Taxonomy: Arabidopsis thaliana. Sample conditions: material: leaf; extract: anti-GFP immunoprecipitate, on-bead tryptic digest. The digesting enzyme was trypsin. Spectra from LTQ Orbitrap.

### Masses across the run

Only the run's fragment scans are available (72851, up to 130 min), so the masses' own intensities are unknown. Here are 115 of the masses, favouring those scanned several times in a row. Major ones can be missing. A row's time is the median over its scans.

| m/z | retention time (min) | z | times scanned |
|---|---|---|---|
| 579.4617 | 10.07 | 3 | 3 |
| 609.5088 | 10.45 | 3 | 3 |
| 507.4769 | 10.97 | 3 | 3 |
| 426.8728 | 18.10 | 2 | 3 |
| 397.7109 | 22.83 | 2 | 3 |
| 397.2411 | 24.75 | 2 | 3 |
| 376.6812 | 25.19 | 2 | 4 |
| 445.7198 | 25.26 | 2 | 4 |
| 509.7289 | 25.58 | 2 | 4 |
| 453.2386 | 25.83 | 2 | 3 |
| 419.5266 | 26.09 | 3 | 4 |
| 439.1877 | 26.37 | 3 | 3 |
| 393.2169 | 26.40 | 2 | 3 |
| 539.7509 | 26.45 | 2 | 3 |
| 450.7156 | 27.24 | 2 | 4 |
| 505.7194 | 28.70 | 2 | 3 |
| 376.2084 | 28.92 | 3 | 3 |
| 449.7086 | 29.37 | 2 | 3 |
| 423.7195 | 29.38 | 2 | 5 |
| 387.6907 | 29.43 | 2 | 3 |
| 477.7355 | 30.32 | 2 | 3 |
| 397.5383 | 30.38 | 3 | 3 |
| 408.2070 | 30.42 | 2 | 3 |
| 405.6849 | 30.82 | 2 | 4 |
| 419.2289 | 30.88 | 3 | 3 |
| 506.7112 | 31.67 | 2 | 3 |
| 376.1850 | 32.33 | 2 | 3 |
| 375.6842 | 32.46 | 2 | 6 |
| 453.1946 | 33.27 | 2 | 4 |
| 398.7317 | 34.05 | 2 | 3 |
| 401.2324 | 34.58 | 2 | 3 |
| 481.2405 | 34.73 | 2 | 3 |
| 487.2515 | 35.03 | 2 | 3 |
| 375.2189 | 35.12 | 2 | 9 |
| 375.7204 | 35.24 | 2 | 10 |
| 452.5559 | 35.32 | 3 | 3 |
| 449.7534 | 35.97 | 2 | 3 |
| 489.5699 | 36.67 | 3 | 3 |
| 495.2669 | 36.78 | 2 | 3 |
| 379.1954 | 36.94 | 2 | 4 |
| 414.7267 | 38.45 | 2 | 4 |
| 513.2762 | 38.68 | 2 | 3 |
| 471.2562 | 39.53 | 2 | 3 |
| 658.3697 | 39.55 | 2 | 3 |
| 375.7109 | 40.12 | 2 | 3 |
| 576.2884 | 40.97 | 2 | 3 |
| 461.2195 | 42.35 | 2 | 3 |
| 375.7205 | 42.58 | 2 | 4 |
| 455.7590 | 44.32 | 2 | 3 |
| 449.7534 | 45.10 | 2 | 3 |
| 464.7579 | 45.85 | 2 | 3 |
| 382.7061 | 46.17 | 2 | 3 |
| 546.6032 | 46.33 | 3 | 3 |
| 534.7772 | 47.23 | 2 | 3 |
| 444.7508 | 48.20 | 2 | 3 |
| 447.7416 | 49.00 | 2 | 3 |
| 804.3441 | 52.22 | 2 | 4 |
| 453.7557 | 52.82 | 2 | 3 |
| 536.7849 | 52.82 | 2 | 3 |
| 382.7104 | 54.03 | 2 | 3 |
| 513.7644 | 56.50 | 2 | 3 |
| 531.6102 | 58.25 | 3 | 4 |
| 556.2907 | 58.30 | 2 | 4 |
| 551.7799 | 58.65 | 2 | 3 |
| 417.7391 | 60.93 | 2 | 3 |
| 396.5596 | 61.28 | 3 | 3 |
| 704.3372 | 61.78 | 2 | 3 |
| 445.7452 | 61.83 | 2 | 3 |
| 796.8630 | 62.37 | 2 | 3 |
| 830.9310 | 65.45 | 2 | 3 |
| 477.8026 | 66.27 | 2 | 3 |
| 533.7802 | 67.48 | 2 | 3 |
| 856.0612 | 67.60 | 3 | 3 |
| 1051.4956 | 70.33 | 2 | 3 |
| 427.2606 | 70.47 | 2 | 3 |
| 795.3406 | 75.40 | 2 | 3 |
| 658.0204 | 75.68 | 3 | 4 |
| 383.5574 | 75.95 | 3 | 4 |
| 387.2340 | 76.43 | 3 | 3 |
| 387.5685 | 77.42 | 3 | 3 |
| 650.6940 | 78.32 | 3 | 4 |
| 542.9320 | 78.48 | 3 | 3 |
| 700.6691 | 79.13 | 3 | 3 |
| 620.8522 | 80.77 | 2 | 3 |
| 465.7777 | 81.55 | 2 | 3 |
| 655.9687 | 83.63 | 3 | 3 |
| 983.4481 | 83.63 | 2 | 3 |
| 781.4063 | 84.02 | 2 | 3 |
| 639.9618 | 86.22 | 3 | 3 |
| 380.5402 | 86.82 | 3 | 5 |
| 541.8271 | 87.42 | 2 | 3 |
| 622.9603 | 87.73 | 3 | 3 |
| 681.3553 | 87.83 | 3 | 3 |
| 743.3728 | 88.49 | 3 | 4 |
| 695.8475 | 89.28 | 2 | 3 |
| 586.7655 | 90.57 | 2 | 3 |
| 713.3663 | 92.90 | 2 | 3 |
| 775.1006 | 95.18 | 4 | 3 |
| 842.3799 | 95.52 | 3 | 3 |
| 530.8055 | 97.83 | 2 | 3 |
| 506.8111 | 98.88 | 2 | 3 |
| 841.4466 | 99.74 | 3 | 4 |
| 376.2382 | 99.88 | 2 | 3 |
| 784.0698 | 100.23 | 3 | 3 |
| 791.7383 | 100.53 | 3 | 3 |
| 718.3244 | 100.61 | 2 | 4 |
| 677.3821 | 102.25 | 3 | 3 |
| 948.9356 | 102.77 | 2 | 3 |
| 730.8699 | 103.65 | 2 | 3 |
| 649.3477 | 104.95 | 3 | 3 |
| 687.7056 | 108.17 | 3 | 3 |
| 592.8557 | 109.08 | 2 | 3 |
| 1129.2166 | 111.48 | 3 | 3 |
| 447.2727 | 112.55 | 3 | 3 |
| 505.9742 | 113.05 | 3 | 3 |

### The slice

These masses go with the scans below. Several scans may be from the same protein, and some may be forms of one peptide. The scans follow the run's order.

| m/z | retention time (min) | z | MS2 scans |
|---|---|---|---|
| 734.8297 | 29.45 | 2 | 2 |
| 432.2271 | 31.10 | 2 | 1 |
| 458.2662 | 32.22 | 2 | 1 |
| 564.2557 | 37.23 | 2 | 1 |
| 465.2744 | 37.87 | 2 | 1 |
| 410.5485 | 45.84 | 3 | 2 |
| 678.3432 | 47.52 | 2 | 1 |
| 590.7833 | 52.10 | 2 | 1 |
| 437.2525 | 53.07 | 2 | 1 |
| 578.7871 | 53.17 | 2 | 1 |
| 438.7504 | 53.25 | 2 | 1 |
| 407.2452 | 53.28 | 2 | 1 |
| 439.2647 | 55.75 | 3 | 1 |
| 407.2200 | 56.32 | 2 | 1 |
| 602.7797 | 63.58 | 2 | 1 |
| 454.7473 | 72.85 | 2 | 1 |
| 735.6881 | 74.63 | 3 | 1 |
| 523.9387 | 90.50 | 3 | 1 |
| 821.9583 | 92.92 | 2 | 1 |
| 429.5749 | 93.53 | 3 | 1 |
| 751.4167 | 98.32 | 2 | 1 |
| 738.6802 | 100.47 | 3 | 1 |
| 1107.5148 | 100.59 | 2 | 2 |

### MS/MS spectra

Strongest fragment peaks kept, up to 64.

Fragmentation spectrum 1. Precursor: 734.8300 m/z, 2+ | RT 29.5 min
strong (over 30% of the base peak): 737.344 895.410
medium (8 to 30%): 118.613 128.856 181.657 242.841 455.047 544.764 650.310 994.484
Proposed sequence: ASDNSVSASSSTAER
Confidence: strong
Protein: E3 ubiquitin-protein ligase UPL2 (UPL2, Q8H0T4)
Fragment annotation: 650.310 (y6); 737.344 (y7); 895.410 (y9); 994.484 (y10)

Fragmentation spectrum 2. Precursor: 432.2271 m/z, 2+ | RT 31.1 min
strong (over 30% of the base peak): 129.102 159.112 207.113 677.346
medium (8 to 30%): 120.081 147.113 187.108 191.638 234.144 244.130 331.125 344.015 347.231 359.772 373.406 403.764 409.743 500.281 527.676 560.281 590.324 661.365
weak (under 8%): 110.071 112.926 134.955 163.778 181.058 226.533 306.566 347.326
Proposed sequence: SVSDQISK
Confidence: very strong
Protein: COP1-interacting protein 7 (CIP7, O80386)
Fragment annotation: 147.113 (y1); 234.144 (y2); 347.231 (y3); 590.324 (y5); 677.346 (y6); 187.108 (b2); 129.102 (y1-H2O); 159.112 (a2); 331.125 (internal SDQ)

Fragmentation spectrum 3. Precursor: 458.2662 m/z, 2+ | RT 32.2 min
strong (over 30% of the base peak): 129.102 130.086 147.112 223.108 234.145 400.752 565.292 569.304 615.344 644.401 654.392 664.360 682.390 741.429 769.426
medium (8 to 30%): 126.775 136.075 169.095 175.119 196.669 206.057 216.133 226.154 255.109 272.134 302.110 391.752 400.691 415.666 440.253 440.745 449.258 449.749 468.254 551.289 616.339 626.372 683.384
Proposed sequence: DRPVTLSK
Confidence: very strong
Protein: Ribosome assembly factor mrt4 (RDP1, Q94AK8)
Fragment annotation: 147.112 (y1); 234.145 (y2); 644.401 (y6); 400.752 (y7++); 272.134 (b2); 468.254 (b4); 569.304 (b5); 682.390 (b6); 769.426 (b7); 129.102 (y1-H2O); 130.086 (y1-NH3); 216.133 (y2-H2O); 391.752 (y7-H2O++); 255.109 (b2-NH3); 551.289 (b5-H2O); 654.392 (a6); 741.429 (a7); 449.258 (precursor-H2O++); 449.749 (precursor-NH3++)

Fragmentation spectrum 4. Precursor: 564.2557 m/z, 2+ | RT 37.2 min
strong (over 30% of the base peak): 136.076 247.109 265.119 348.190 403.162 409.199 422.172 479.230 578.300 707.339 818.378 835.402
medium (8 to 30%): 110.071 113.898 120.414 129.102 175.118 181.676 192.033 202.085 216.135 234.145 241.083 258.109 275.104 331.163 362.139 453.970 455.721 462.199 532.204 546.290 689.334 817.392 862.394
Proposed sequence: EYQEVMNSK
Confidence: very strong
Fragment annotation: 234.145 (y2); 348.190 (y3); 479.230 (y4); 578.300 (y5); 707.339 (y6); 835.402 (y7); 129.102 (y1-H2O); 216.135 (y2-H2O); 331.163 (y3-NH3); 462.199 (y4-NH3); 689.334 (y6-H2O); 817.392 (y7-H2O); 818.378 (y7-NH3); 409.199 (y7-H2O++); 275.104 (b2-H2O); 403.162 (b3-H2O); 532.204 (b4-H2O); 265.119 (a2); 258.109 (internal QE); 136.076 (Y immonium)

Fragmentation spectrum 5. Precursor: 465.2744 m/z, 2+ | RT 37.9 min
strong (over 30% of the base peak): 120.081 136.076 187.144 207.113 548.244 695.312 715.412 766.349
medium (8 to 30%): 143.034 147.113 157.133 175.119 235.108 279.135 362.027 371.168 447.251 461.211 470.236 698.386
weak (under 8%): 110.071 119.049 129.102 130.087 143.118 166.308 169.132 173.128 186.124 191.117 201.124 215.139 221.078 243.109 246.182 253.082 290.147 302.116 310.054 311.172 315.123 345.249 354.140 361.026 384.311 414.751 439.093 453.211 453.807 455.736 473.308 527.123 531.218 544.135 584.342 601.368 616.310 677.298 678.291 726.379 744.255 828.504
Proposed sequence: TLNQQVVK
Confidence: very strong
Protein: GDSL esterase/lipase ESM1 (ESM1, Q9LJG3)
Fragment annotation: 147.113 (y1); 246.182 (y2); 345.249 (y3); 473.308 (y4); 601.368 (y5); 715.412 (y6); 828.504 (y7); 414.751 (y7++); 215.139 (b2); 129.102 (y1-H2O); 130.087 (y1-NH3); 584.342 (y5-NH3); 698.386 (y6-NH3); 311.172 (b3-H2O); 187.144 (a2); 371.168 (internal NQQ); 470.236 (internal NQQV)

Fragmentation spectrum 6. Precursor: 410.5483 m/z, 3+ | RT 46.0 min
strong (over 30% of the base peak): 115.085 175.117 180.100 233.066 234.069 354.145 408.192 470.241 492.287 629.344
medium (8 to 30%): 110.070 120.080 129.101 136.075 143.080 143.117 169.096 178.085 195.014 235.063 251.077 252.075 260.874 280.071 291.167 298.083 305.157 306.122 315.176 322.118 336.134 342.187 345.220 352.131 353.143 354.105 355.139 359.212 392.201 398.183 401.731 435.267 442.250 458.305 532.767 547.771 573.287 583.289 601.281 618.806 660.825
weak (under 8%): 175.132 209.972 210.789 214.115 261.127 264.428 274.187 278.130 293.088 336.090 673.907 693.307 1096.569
Proposed sequence: RANQMHGLFR
Confidence: very strong
Protein: Large ribosomal subunit protein uL6c (RPL6, O23049)
Fragment annotation: 175.117 (y1); 435.267 (y3); 492.287 (y4); 629.344 (y5); 315.176 (y5++); 342.187 (b3); 470.241 (b4); 601.281 (b5); 398.183 (b7++); 305.157 (y2-NH3); 442.250 (a4); 573.287 (a5); 110.070 (H immonium); 120.080 (F immonium)

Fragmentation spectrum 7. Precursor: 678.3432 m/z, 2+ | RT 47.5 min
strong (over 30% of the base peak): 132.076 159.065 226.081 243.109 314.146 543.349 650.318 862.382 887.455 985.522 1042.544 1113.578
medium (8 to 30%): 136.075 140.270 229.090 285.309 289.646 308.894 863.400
Proposed sequence: NQAGPETDPSLVK
Confidence: strong
Protein: COP1-interacting protein 7 (CIP7, O80386)
Fragment annotation: 543.349 (y5); 985.522 (y9); 1042.544 (y10); 1113.578 (y11); 243.109 (b2); 314.146 (b3); 226.081 (b2-NH3)

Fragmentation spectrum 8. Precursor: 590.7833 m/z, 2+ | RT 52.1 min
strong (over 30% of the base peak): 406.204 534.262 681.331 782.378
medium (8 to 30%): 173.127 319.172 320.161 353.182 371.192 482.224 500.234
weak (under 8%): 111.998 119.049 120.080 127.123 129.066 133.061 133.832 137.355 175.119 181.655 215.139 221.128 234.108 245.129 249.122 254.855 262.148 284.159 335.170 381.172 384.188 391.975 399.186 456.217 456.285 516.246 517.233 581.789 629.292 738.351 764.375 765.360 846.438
Proposed sequence: [Gln->pyro-Glu]-QSSITFQSGSR
Confidence: very strong
Fragment annotation: 175.119 (y1); 262.148 (y2); 319.172 (y3); 406.204 (y4); 534.262 (y5); 681.331 (y6); 782.378 (y7); 399.186 (b4); 500.234 (b5); 517.233 (y5-NH3); 764.375 (y7-H2O); 482.224 (b5-H2O); 629.292 (b6-H2O); 371.192 (a4); 215.139 (internal IT); 221.128 (internal TF-CO); 249.122 (internal TF); 120.080 (F immonium)

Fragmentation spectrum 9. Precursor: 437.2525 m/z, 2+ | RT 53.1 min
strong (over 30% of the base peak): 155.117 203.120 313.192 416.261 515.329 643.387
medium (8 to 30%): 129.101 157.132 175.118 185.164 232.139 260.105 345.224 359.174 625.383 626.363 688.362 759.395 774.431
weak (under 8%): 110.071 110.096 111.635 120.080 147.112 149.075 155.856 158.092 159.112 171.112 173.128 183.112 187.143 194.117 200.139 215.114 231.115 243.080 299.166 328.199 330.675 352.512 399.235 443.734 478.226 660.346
Proposed sequence: VMQVALGR
Confidence: very strong
Protein: Ribosome assembly factor mrt4 (RDP1, Q94AK8)
Fragment annotation: 175.118 (y1); 232.139 (y2); 345.224 (y3); 416.261 (y4); 515.329 (y5); 643.387 (y6); 774.431 (y7); 231.115 (b2); 359.174 (b3); 158.092 (y1-NH3); 215.114 (y2-NH3); 328.199 (y3-NH3); 399.235 (y4-NH3); 626.363 (y6-NH3); 203.120 (a2); 171.112 (internal VA); 260.105 (internal MQ)

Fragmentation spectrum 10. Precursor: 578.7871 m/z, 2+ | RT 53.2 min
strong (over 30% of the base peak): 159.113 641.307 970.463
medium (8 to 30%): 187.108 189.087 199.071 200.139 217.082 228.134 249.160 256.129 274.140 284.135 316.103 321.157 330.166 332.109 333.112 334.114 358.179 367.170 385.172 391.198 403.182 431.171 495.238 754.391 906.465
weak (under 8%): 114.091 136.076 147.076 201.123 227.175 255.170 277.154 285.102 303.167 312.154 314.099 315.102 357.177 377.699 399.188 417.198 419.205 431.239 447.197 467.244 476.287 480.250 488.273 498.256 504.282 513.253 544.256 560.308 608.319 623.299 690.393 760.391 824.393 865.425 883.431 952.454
Proposed sequence: SVSELPIM[Oxidation]HQ
Confidence: very strong
Fragment annotation: 147.076 (y1); 284.135 (y2); 431.171 (y3); 544.256 (y4); 641.307 (y5); 321.157 (y5++); 754.391 (y6); 377.699 (y6++); 883.431 (y7); 970.463 (y8); 187.108 (b2); 274.140 (b3); 403.182 (b4); 367.170 (y3-CH4SO); 690.393 (y6-CH4SO); 865.425 (y7-H2O); 906.465 (y8-CH4SO); 952.454 (y8-H2O); 256.129 (b3-H2O); 385.172 (b4-H2O); 498.256 (b5-H2O); 159.113 (a2); 189.087 (internal SE-CO); 199.071 (internal SE-H2O); 217.082 (internal SE); 285.102 (internal M[Oxidation]H); 312.154 (internal SEL-H2O); 330.166 (internal SEL); 358.179 (internal PIM[Oxidation]); 495.238 (internal PIM[Oxidation]H)

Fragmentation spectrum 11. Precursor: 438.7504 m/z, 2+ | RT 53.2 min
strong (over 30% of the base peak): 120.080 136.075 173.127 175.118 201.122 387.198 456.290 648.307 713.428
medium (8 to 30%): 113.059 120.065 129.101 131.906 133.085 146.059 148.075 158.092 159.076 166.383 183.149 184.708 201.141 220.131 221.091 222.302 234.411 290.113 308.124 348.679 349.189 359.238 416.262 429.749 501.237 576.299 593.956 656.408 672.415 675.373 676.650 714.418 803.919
Proposed sequence: YGSIPIAR
Confidence: very strong
Protein: Probable starch synthase 4, chloroplastic/amyloplastic (SS4, Q0WVX5)
Fragment annotation: 175.118 (y1); 359.238 (y3); 456.290 (y4); 656.408 (y6); 713.428 (y7); 221.091 (b2); 308.124 (b3); 158.092 (y1-NH3); 290.113 (b3-H2O); 429.749 (precursor-H2O++); 173.127 (internal SI-CO); 201.122 (internal SI); 136.075 (Y immonium)

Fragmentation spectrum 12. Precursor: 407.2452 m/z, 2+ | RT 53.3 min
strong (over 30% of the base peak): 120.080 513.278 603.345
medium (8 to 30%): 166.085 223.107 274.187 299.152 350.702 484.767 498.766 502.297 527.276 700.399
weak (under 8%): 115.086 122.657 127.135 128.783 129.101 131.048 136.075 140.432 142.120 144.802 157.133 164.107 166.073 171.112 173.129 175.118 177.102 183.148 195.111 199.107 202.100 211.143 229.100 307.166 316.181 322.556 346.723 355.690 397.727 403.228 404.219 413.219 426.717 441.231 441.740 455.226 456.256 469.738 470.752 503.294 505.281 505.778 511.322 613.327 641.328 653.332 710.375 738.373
Proposed sequence: LPTVEVR
Confidence: very strong
Protein: ABC transporter G family member 36 (ABCG36, Q9XIE2) (or a close relative)
Fragment annotation: 175.118 (y1); 274.187 (y2); 403.228 (y3); 502.297 (y4); 603.345 (y5); 700.399 (y6); 350.702 (y6++); 211.143 (b2); 183.148 (a2)

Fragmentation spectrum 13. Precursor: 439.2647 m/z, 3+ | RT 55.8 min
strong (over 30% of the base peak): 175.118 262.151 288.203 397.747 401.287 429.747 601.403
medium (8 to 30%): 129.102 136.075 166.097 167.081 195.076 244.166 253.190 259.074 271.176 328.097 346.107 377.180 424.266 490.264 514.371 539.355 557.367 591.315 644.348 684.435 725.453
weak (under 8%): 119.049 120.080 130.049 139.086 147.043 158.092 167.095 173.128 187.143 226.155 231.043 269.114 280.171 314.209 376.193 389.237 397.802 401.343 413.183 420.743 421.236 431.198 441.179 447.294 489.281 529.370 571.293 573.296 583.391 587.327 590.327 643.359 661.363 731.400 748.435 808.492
Proposed sequence: not identified

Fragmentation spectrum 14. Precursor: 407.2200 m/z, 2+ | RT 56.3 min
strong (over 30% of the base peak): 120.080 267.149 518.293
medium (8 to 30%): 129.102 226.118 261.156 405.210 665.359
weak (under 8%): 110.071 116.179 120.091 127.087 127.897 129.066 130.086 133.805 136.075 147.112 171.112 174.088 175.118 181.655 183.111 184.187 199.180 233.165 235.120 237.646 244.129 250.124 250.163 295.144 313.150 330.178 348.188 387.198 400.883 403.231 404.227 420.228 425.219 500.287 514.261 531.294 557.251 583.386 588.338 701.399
Proposed sequence: FFLGSNK with an M+1 precursor
Confidence: very strong
Protein: Ribosome assembly factor mrt4 (RDP1, Q94AK8)
Fragment annotation: 147.112 (y1); 261.156 (y2); 348.188 (y3); 405.210 (y4); 518.293 (y5); 665.359 (y6); 295.144 (b2); 129.102 (y1-H2O); 130.086 (y1-NH3); 244.129 (y2-NH3); 330.178 (y3-H2O); 387.198 (y4-H2O); 500.287 (y5-H2O); 267.149 (a2); 171.112 (internal LG); 120.080 (F immonium)

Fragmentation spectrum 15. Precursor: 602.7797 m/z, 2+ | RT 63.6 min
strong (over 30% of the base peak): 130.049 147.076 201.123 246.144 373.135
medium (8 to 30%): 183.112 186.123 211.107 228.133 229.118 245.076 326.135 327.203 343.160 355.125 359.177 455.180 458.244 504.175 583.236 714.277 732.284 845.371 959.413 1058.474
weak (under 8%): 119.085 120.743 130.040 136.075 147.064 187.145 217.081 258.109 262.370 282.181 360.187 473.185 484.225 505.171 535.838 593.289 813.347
Proposed sequence: EVDEQMINVQ
Confidence: weak
Other possibilities: EVDEQMLNVQ, weak
Protein: Tubulin beta-3 chain (TUBB3, Q9ASR0) (or a close relative)
Fragment annotation under the best match: 147.076 (y1); 246.144 (y2); 360.187 (y3); 229.118 (b2); 473.185 (b4); 732.284 (b6); 845.371 (b7); 959.413 (b8); 1058.474 (b9); 130.049 (y1-NH3); 228.133 (y2-H2O); 343.160 (y3-NH3); 211.107 (b2-H2O); 326.135 (b3-H2O); 455.180 (b4-H2O); 583.236 (b5-H2O); 714.277 (b6-H2O); 201.123 (a2); 217.081 (internal DE-CO); 245.076 (internal DE); 258.109 (internal EQ); 327.203 (internal INV); 355.125 (internal DEQ-H2O); 373.135 (internal DEQ); 458.244 (internal MINV); 504.175 (internal DEQM)

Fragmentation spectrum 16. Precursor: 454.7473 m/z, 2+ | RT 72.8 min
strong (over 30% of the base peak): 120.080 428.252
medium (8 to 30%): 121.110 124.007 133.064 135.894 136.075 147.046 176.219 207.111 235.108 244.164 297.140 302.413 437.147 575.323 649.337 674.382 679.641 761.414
Proposed sequence: FSVFPSPK
Confidence: very strong
Protein: Tubulin beta-3 chain (TUBB3, Q9ASR0) (or a close relative)
Fragment annotation: 244.164 (y2); 428.252 (y4); 575.323 (y5); 674.382 (y6); 761.414 (y7); 235.108 (b2); 207.111 (a2); 120.080 (F immonium)

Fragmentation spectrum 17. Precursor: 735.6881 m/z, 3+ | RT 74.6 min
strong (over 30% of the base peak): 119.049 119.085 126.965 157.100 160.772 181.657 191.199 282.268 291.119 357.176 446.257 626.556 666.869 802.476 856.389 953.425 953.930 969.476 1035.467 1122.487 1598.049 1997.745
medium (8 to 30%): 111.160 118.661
Proposed sequence: RQEGEAANLISMDVDEPTTK with an M+1 precursor
Confidence: strong
Protein: E3 ubiquitin-protein ligase UPL2 (UPL2, Q8H0T4)
Fragment annotation: 446.257 (y4); 1035.467 (y9); 1122.487 (y10); 856.389 (b8); 969.476 (b9)

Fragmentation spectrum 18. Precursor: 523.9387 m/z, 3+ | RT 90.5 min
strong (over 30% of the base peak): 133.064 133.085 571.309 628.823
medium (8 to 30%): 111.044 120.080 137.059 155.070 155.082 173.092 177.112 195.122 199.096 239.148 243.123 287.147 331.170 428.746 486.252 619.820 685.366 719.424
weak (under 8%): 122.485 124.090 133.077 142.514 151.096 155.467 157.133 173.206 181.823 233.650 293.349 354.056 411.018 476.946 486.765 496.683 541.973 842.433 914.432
Proposed sequence: EALDGLDHFQIVGR
Confidence: strong
Protein: E3 ubiquitin-protein ligase UPL2 (UPL2, Q8H0T4)
Fragment annotation: 719.424 (y6); 428.746 (y7++); 486.252 (y8++); 571.309 (y10++); 628.823 (y11++); 685.366 (y12++); 619.820 (y11-H2O++); 173.092 (a2); 120.080 (F immonium)

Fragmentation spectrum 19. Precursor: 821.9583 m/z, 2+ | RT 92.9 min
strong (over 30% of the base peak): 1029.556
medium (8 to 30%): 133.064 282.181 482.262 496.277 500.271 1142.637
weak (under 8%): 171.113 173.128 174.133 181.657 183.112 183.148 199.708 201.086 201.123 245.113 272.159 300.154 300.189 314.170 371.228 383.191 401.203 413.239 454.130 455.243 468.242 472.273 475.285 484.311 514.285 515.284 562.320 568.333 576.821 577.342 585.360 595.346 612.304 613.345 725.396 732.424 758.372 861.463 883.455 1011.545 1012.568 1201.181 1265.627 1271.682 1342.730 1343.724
Proposed sequence: VEASLLEQVGVGEAIK with an M+1 precursor
Confidence: weak
Protein: Uncharacterized protein At4g38062 (At4g38062, P0CB23), if the peptide is right
Fragment annotation: 1029.556 (y10); 515.284 (y10++); 1142.637 (y11); 300.154 (b3); 500.271 (b5); 1011.545 (y10-H2O); 482.262 (b5-H2O); 595.346 (b6-H2O); 201.123 (a2); 272.159 (a3); 472.273 (a5); 201.086 (internal EA); 314.170 (internal EAI); 401.203 (internal EASL)

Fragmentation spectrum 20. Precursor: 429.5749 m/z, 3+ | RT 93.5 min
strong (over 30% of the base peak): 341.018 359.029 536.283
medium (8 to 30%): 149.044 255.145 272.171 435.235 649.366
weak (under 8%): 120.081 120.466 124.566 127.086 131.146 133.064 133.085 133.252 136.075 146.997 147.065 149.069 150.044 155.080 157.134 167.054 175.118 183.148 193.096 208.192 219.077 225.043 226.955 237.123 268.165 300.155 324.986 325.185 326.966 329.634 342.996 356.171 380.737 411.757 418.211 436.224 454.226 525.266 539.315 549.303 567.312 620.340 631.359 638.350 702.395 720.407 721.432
Proposed sequence: GPLGELALTYPR
Confidence: very strong
Protein: Large ribosomal subunit protein uL6c (RPL6, O23049)
Fragment annotation: 175.118 (y1); 272.171 (y2); 435.235 (y3); 536.283 (y4); 649.366 (y5); 720.407 (y6); 155.080 (b2); 268.165 (b3); 325.185 (b4); 454.226 (b5); 567.312 (b6); 638.350 (b7); 255.145 (y2-NH3); 418.211 (y3-NH3); 631.359 (y5-H2O); 702.395 (y6-H2O); 549.303 (b6-H2O); 620.340 (b7-H2O); 127.086 (a2); 539.315 (a6); 300.155 (internal LGE); 136.075 (Y immonium)

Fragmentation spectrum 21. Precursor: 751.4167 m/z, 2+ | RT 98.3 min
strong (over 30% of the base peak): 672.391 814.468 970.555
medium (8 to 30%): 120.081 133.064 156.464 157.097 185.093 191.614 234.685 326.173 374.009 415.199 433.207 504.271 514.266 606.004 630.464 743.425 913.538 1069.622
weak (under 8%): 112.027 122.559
Proposed sequence: GVFEVVAEKTPTPK
Confidence: weak
Protein: Uncharacterized protein (C24_LOCUS15142, A0A5S9XJ61), if the peptide is right
Fragment annotation: 970.555 (y9); 1069.622 (y10); 157.097 (b2); 433.207 (b4); 415.199 (b4-H2O); 514.266 (b5-H2O); 120.081 (F immonium)

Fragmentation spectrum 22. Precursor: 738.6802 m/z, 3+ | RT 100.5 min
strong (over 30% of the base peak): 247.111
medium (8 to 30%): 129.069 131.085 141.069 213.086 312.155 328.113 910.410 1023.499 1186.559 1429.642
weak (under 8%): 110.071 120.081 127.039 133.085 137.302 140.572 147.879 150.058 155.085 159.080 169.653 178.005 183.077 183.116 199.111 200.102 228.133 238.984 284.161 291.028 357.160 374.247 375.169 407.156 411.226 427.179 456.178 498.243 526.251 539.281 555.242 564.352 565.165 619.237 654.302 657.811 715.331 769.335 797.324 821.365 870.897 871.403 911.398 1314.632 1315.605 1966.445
Proposed sequence: AQEEMAHLLYGADPDVVQPM
Confidence: very strong
Protein: GDSL esterase/lipase ESM1 (ESM1, Q9LJG3)
Fragment annotation: 150.058 (y1); 247.111 (y2); 375.169 (y3); 200.102 (b2); 797.324 (b7); 910.410 (b8); 1023.499 (b9); 1186.559 (b10); 657.811 (b12++); 1429.642 (b13); 715.331 (b13++); 821.365 (b15++); 870.897 (b16++); 357.160 (y3-H2O); 183.077 (b2-NH3); 769.335 (a7); 213.086 (internal DP); 228.133 (internal VQ); 312.155 (internal PDV); 328.113 (internal DPD); 407.156 (internal YGAD); 411.226 (internal PDVV); 427.179 (internal DPDV); 539.281 (internal PDVVQ); 110.071 (H immonium); 871.403 (b16++ isotope)

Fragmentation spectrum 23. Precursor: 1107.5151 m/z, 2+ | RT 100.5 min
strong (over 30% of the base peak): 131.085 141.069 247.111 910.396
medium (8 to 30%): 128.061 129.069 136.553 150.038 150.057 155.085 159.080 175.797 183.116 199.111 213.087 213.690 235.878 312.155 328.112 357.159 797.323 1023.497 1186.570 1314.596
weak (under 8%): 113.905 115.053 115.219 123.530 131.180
The same neutral mass as scan 22, in a different charge state and at about the same time. The peaks in common include scan 22's b7, b8, b9, b10, y1 and y2.
Proposed sequence: AQEEMAHLLYGADPDVVQPM
Confidence: strong
Protein: GDSL esterase/lipase ESM1 (ESM1, Q9LJG3)
Fragment annotation: 150.057 (y1); 247.111 (y2); 797.323 (b7); 910.396 (b8); 1023.497 (b9); 1186.570 (b10); 1314.596 (b12); 357.159 (y3-H2O); 213.087 (internal DP); 312.155 (internal PDV); 328.112 (internal DPD)

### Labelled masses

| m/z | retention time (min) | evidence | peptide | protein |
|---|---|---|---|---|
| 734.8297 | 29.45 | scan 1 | ASDNSVSASSSTAER | UPL2 |
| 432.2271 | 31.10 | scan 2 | SVSDQISK | CIP7 |
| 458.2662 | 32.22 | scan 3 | DRPVTLSK | RDP1 |
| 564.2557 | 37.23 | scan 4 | EYQEVMNSK | - |
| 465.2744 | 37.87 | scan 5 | TLNQQVVK | ESM1 |
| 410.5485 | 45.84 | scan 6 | RANQMHGLFR | RPL6 |
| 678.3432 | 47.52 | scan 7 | NQAGPETDPSLVK | CIP7 |
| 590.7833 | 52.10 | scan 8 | [Gln->pyro-Glu]-QSSITFQSGSR | - |
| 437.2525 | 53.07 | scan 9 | VMQVALGR | RDP1 |
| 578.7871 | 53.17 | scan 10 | SVSELPIM[Oxidation]HQ | - |
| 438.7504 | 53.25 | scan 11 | YGSIPIAR | SS4 |
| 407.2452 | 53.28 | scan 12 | LPTVEVR | ABCG36 (or a close relative) |
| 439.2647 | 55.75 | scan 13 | not assigned | - |
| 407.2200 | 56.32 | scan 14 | FFLGSNK with an M+1 precursor | RDP1 |
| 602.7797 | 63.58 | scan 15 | EVDEQMINVQ (I or L uncertain) | TUBB3 (or a close relative) |
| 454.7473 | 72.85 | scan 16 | FSVFPSPK | TUBB3 (or a close relative) |
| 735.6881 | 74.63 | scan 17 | RQEGEAANLISMDVDEPTTK with an M+1 precursor | UPL2 |
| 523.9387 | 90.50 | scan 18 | EALDGLDHFQIVGR | UPL2 |
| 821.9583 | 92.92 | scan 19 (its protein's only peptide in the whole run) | VEASLLEQVGVGEAIK with an M+1 precursor (only a guess) | At4g38062, if the peptide is right (rests on one peptide) |
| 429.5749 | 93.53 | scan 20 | GPLGELALTYPR | RPL6 |
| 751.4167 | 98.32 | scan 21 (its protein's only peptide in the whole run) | GVFEVVAEKTPTPK (uncertain) | Uncharacterized protein (A0A5S9XJ61), if the peptide is right (rests on one peptide) |
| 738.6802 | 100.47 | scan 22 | AQEEMAHLLYGADPDVVQPM | ESM1 |
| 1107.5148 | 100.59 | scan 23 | AQEEMAHLLYGADPDVVQPM | ESM1 |

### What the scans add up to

- Scans 1, 17 and 18: 3 peptides of E3 ubiquitin-protein ligase UPL2 (UPL2, Q8H0T4). These scans cover residues 892-906, 1759-1778 and 2223-2236 of its 3658 residues.
- Scans 2 and 7: 2 peptides of COP1-interacting protein 7 (CIP7, O80386). These scans cover residues 48-55 and 583-595 of its 1058 residues.
- Scans 3, 9 and 14: 3 peptides of Ribosome assembly factor mrt4 (RDP1, Q94AK8). These scans cover residues 7-14 and 66-80 of its 235 residues.
- Scans 5, 22 and 23: 2 peptides of GDSL esterase/lipase ESM1 (ESM1, Q9LJG3). These scans cover residues 130-137 and 332-351 of its 392 residues.
- Scans 6 and 20: 2 peptides of Large ribosomal subunit protein uL6c (RPL6, O23049). These scans cover residues 70-81 and 103-112 of its 223 residues.
- Scans 15 and 16: 2 peptides of Tubulin beta-3 chain (TUBB3, Q9ASR0). These scans cover residues 167-174 and 325-334 of its 450 residues. Each could also come from a close relative.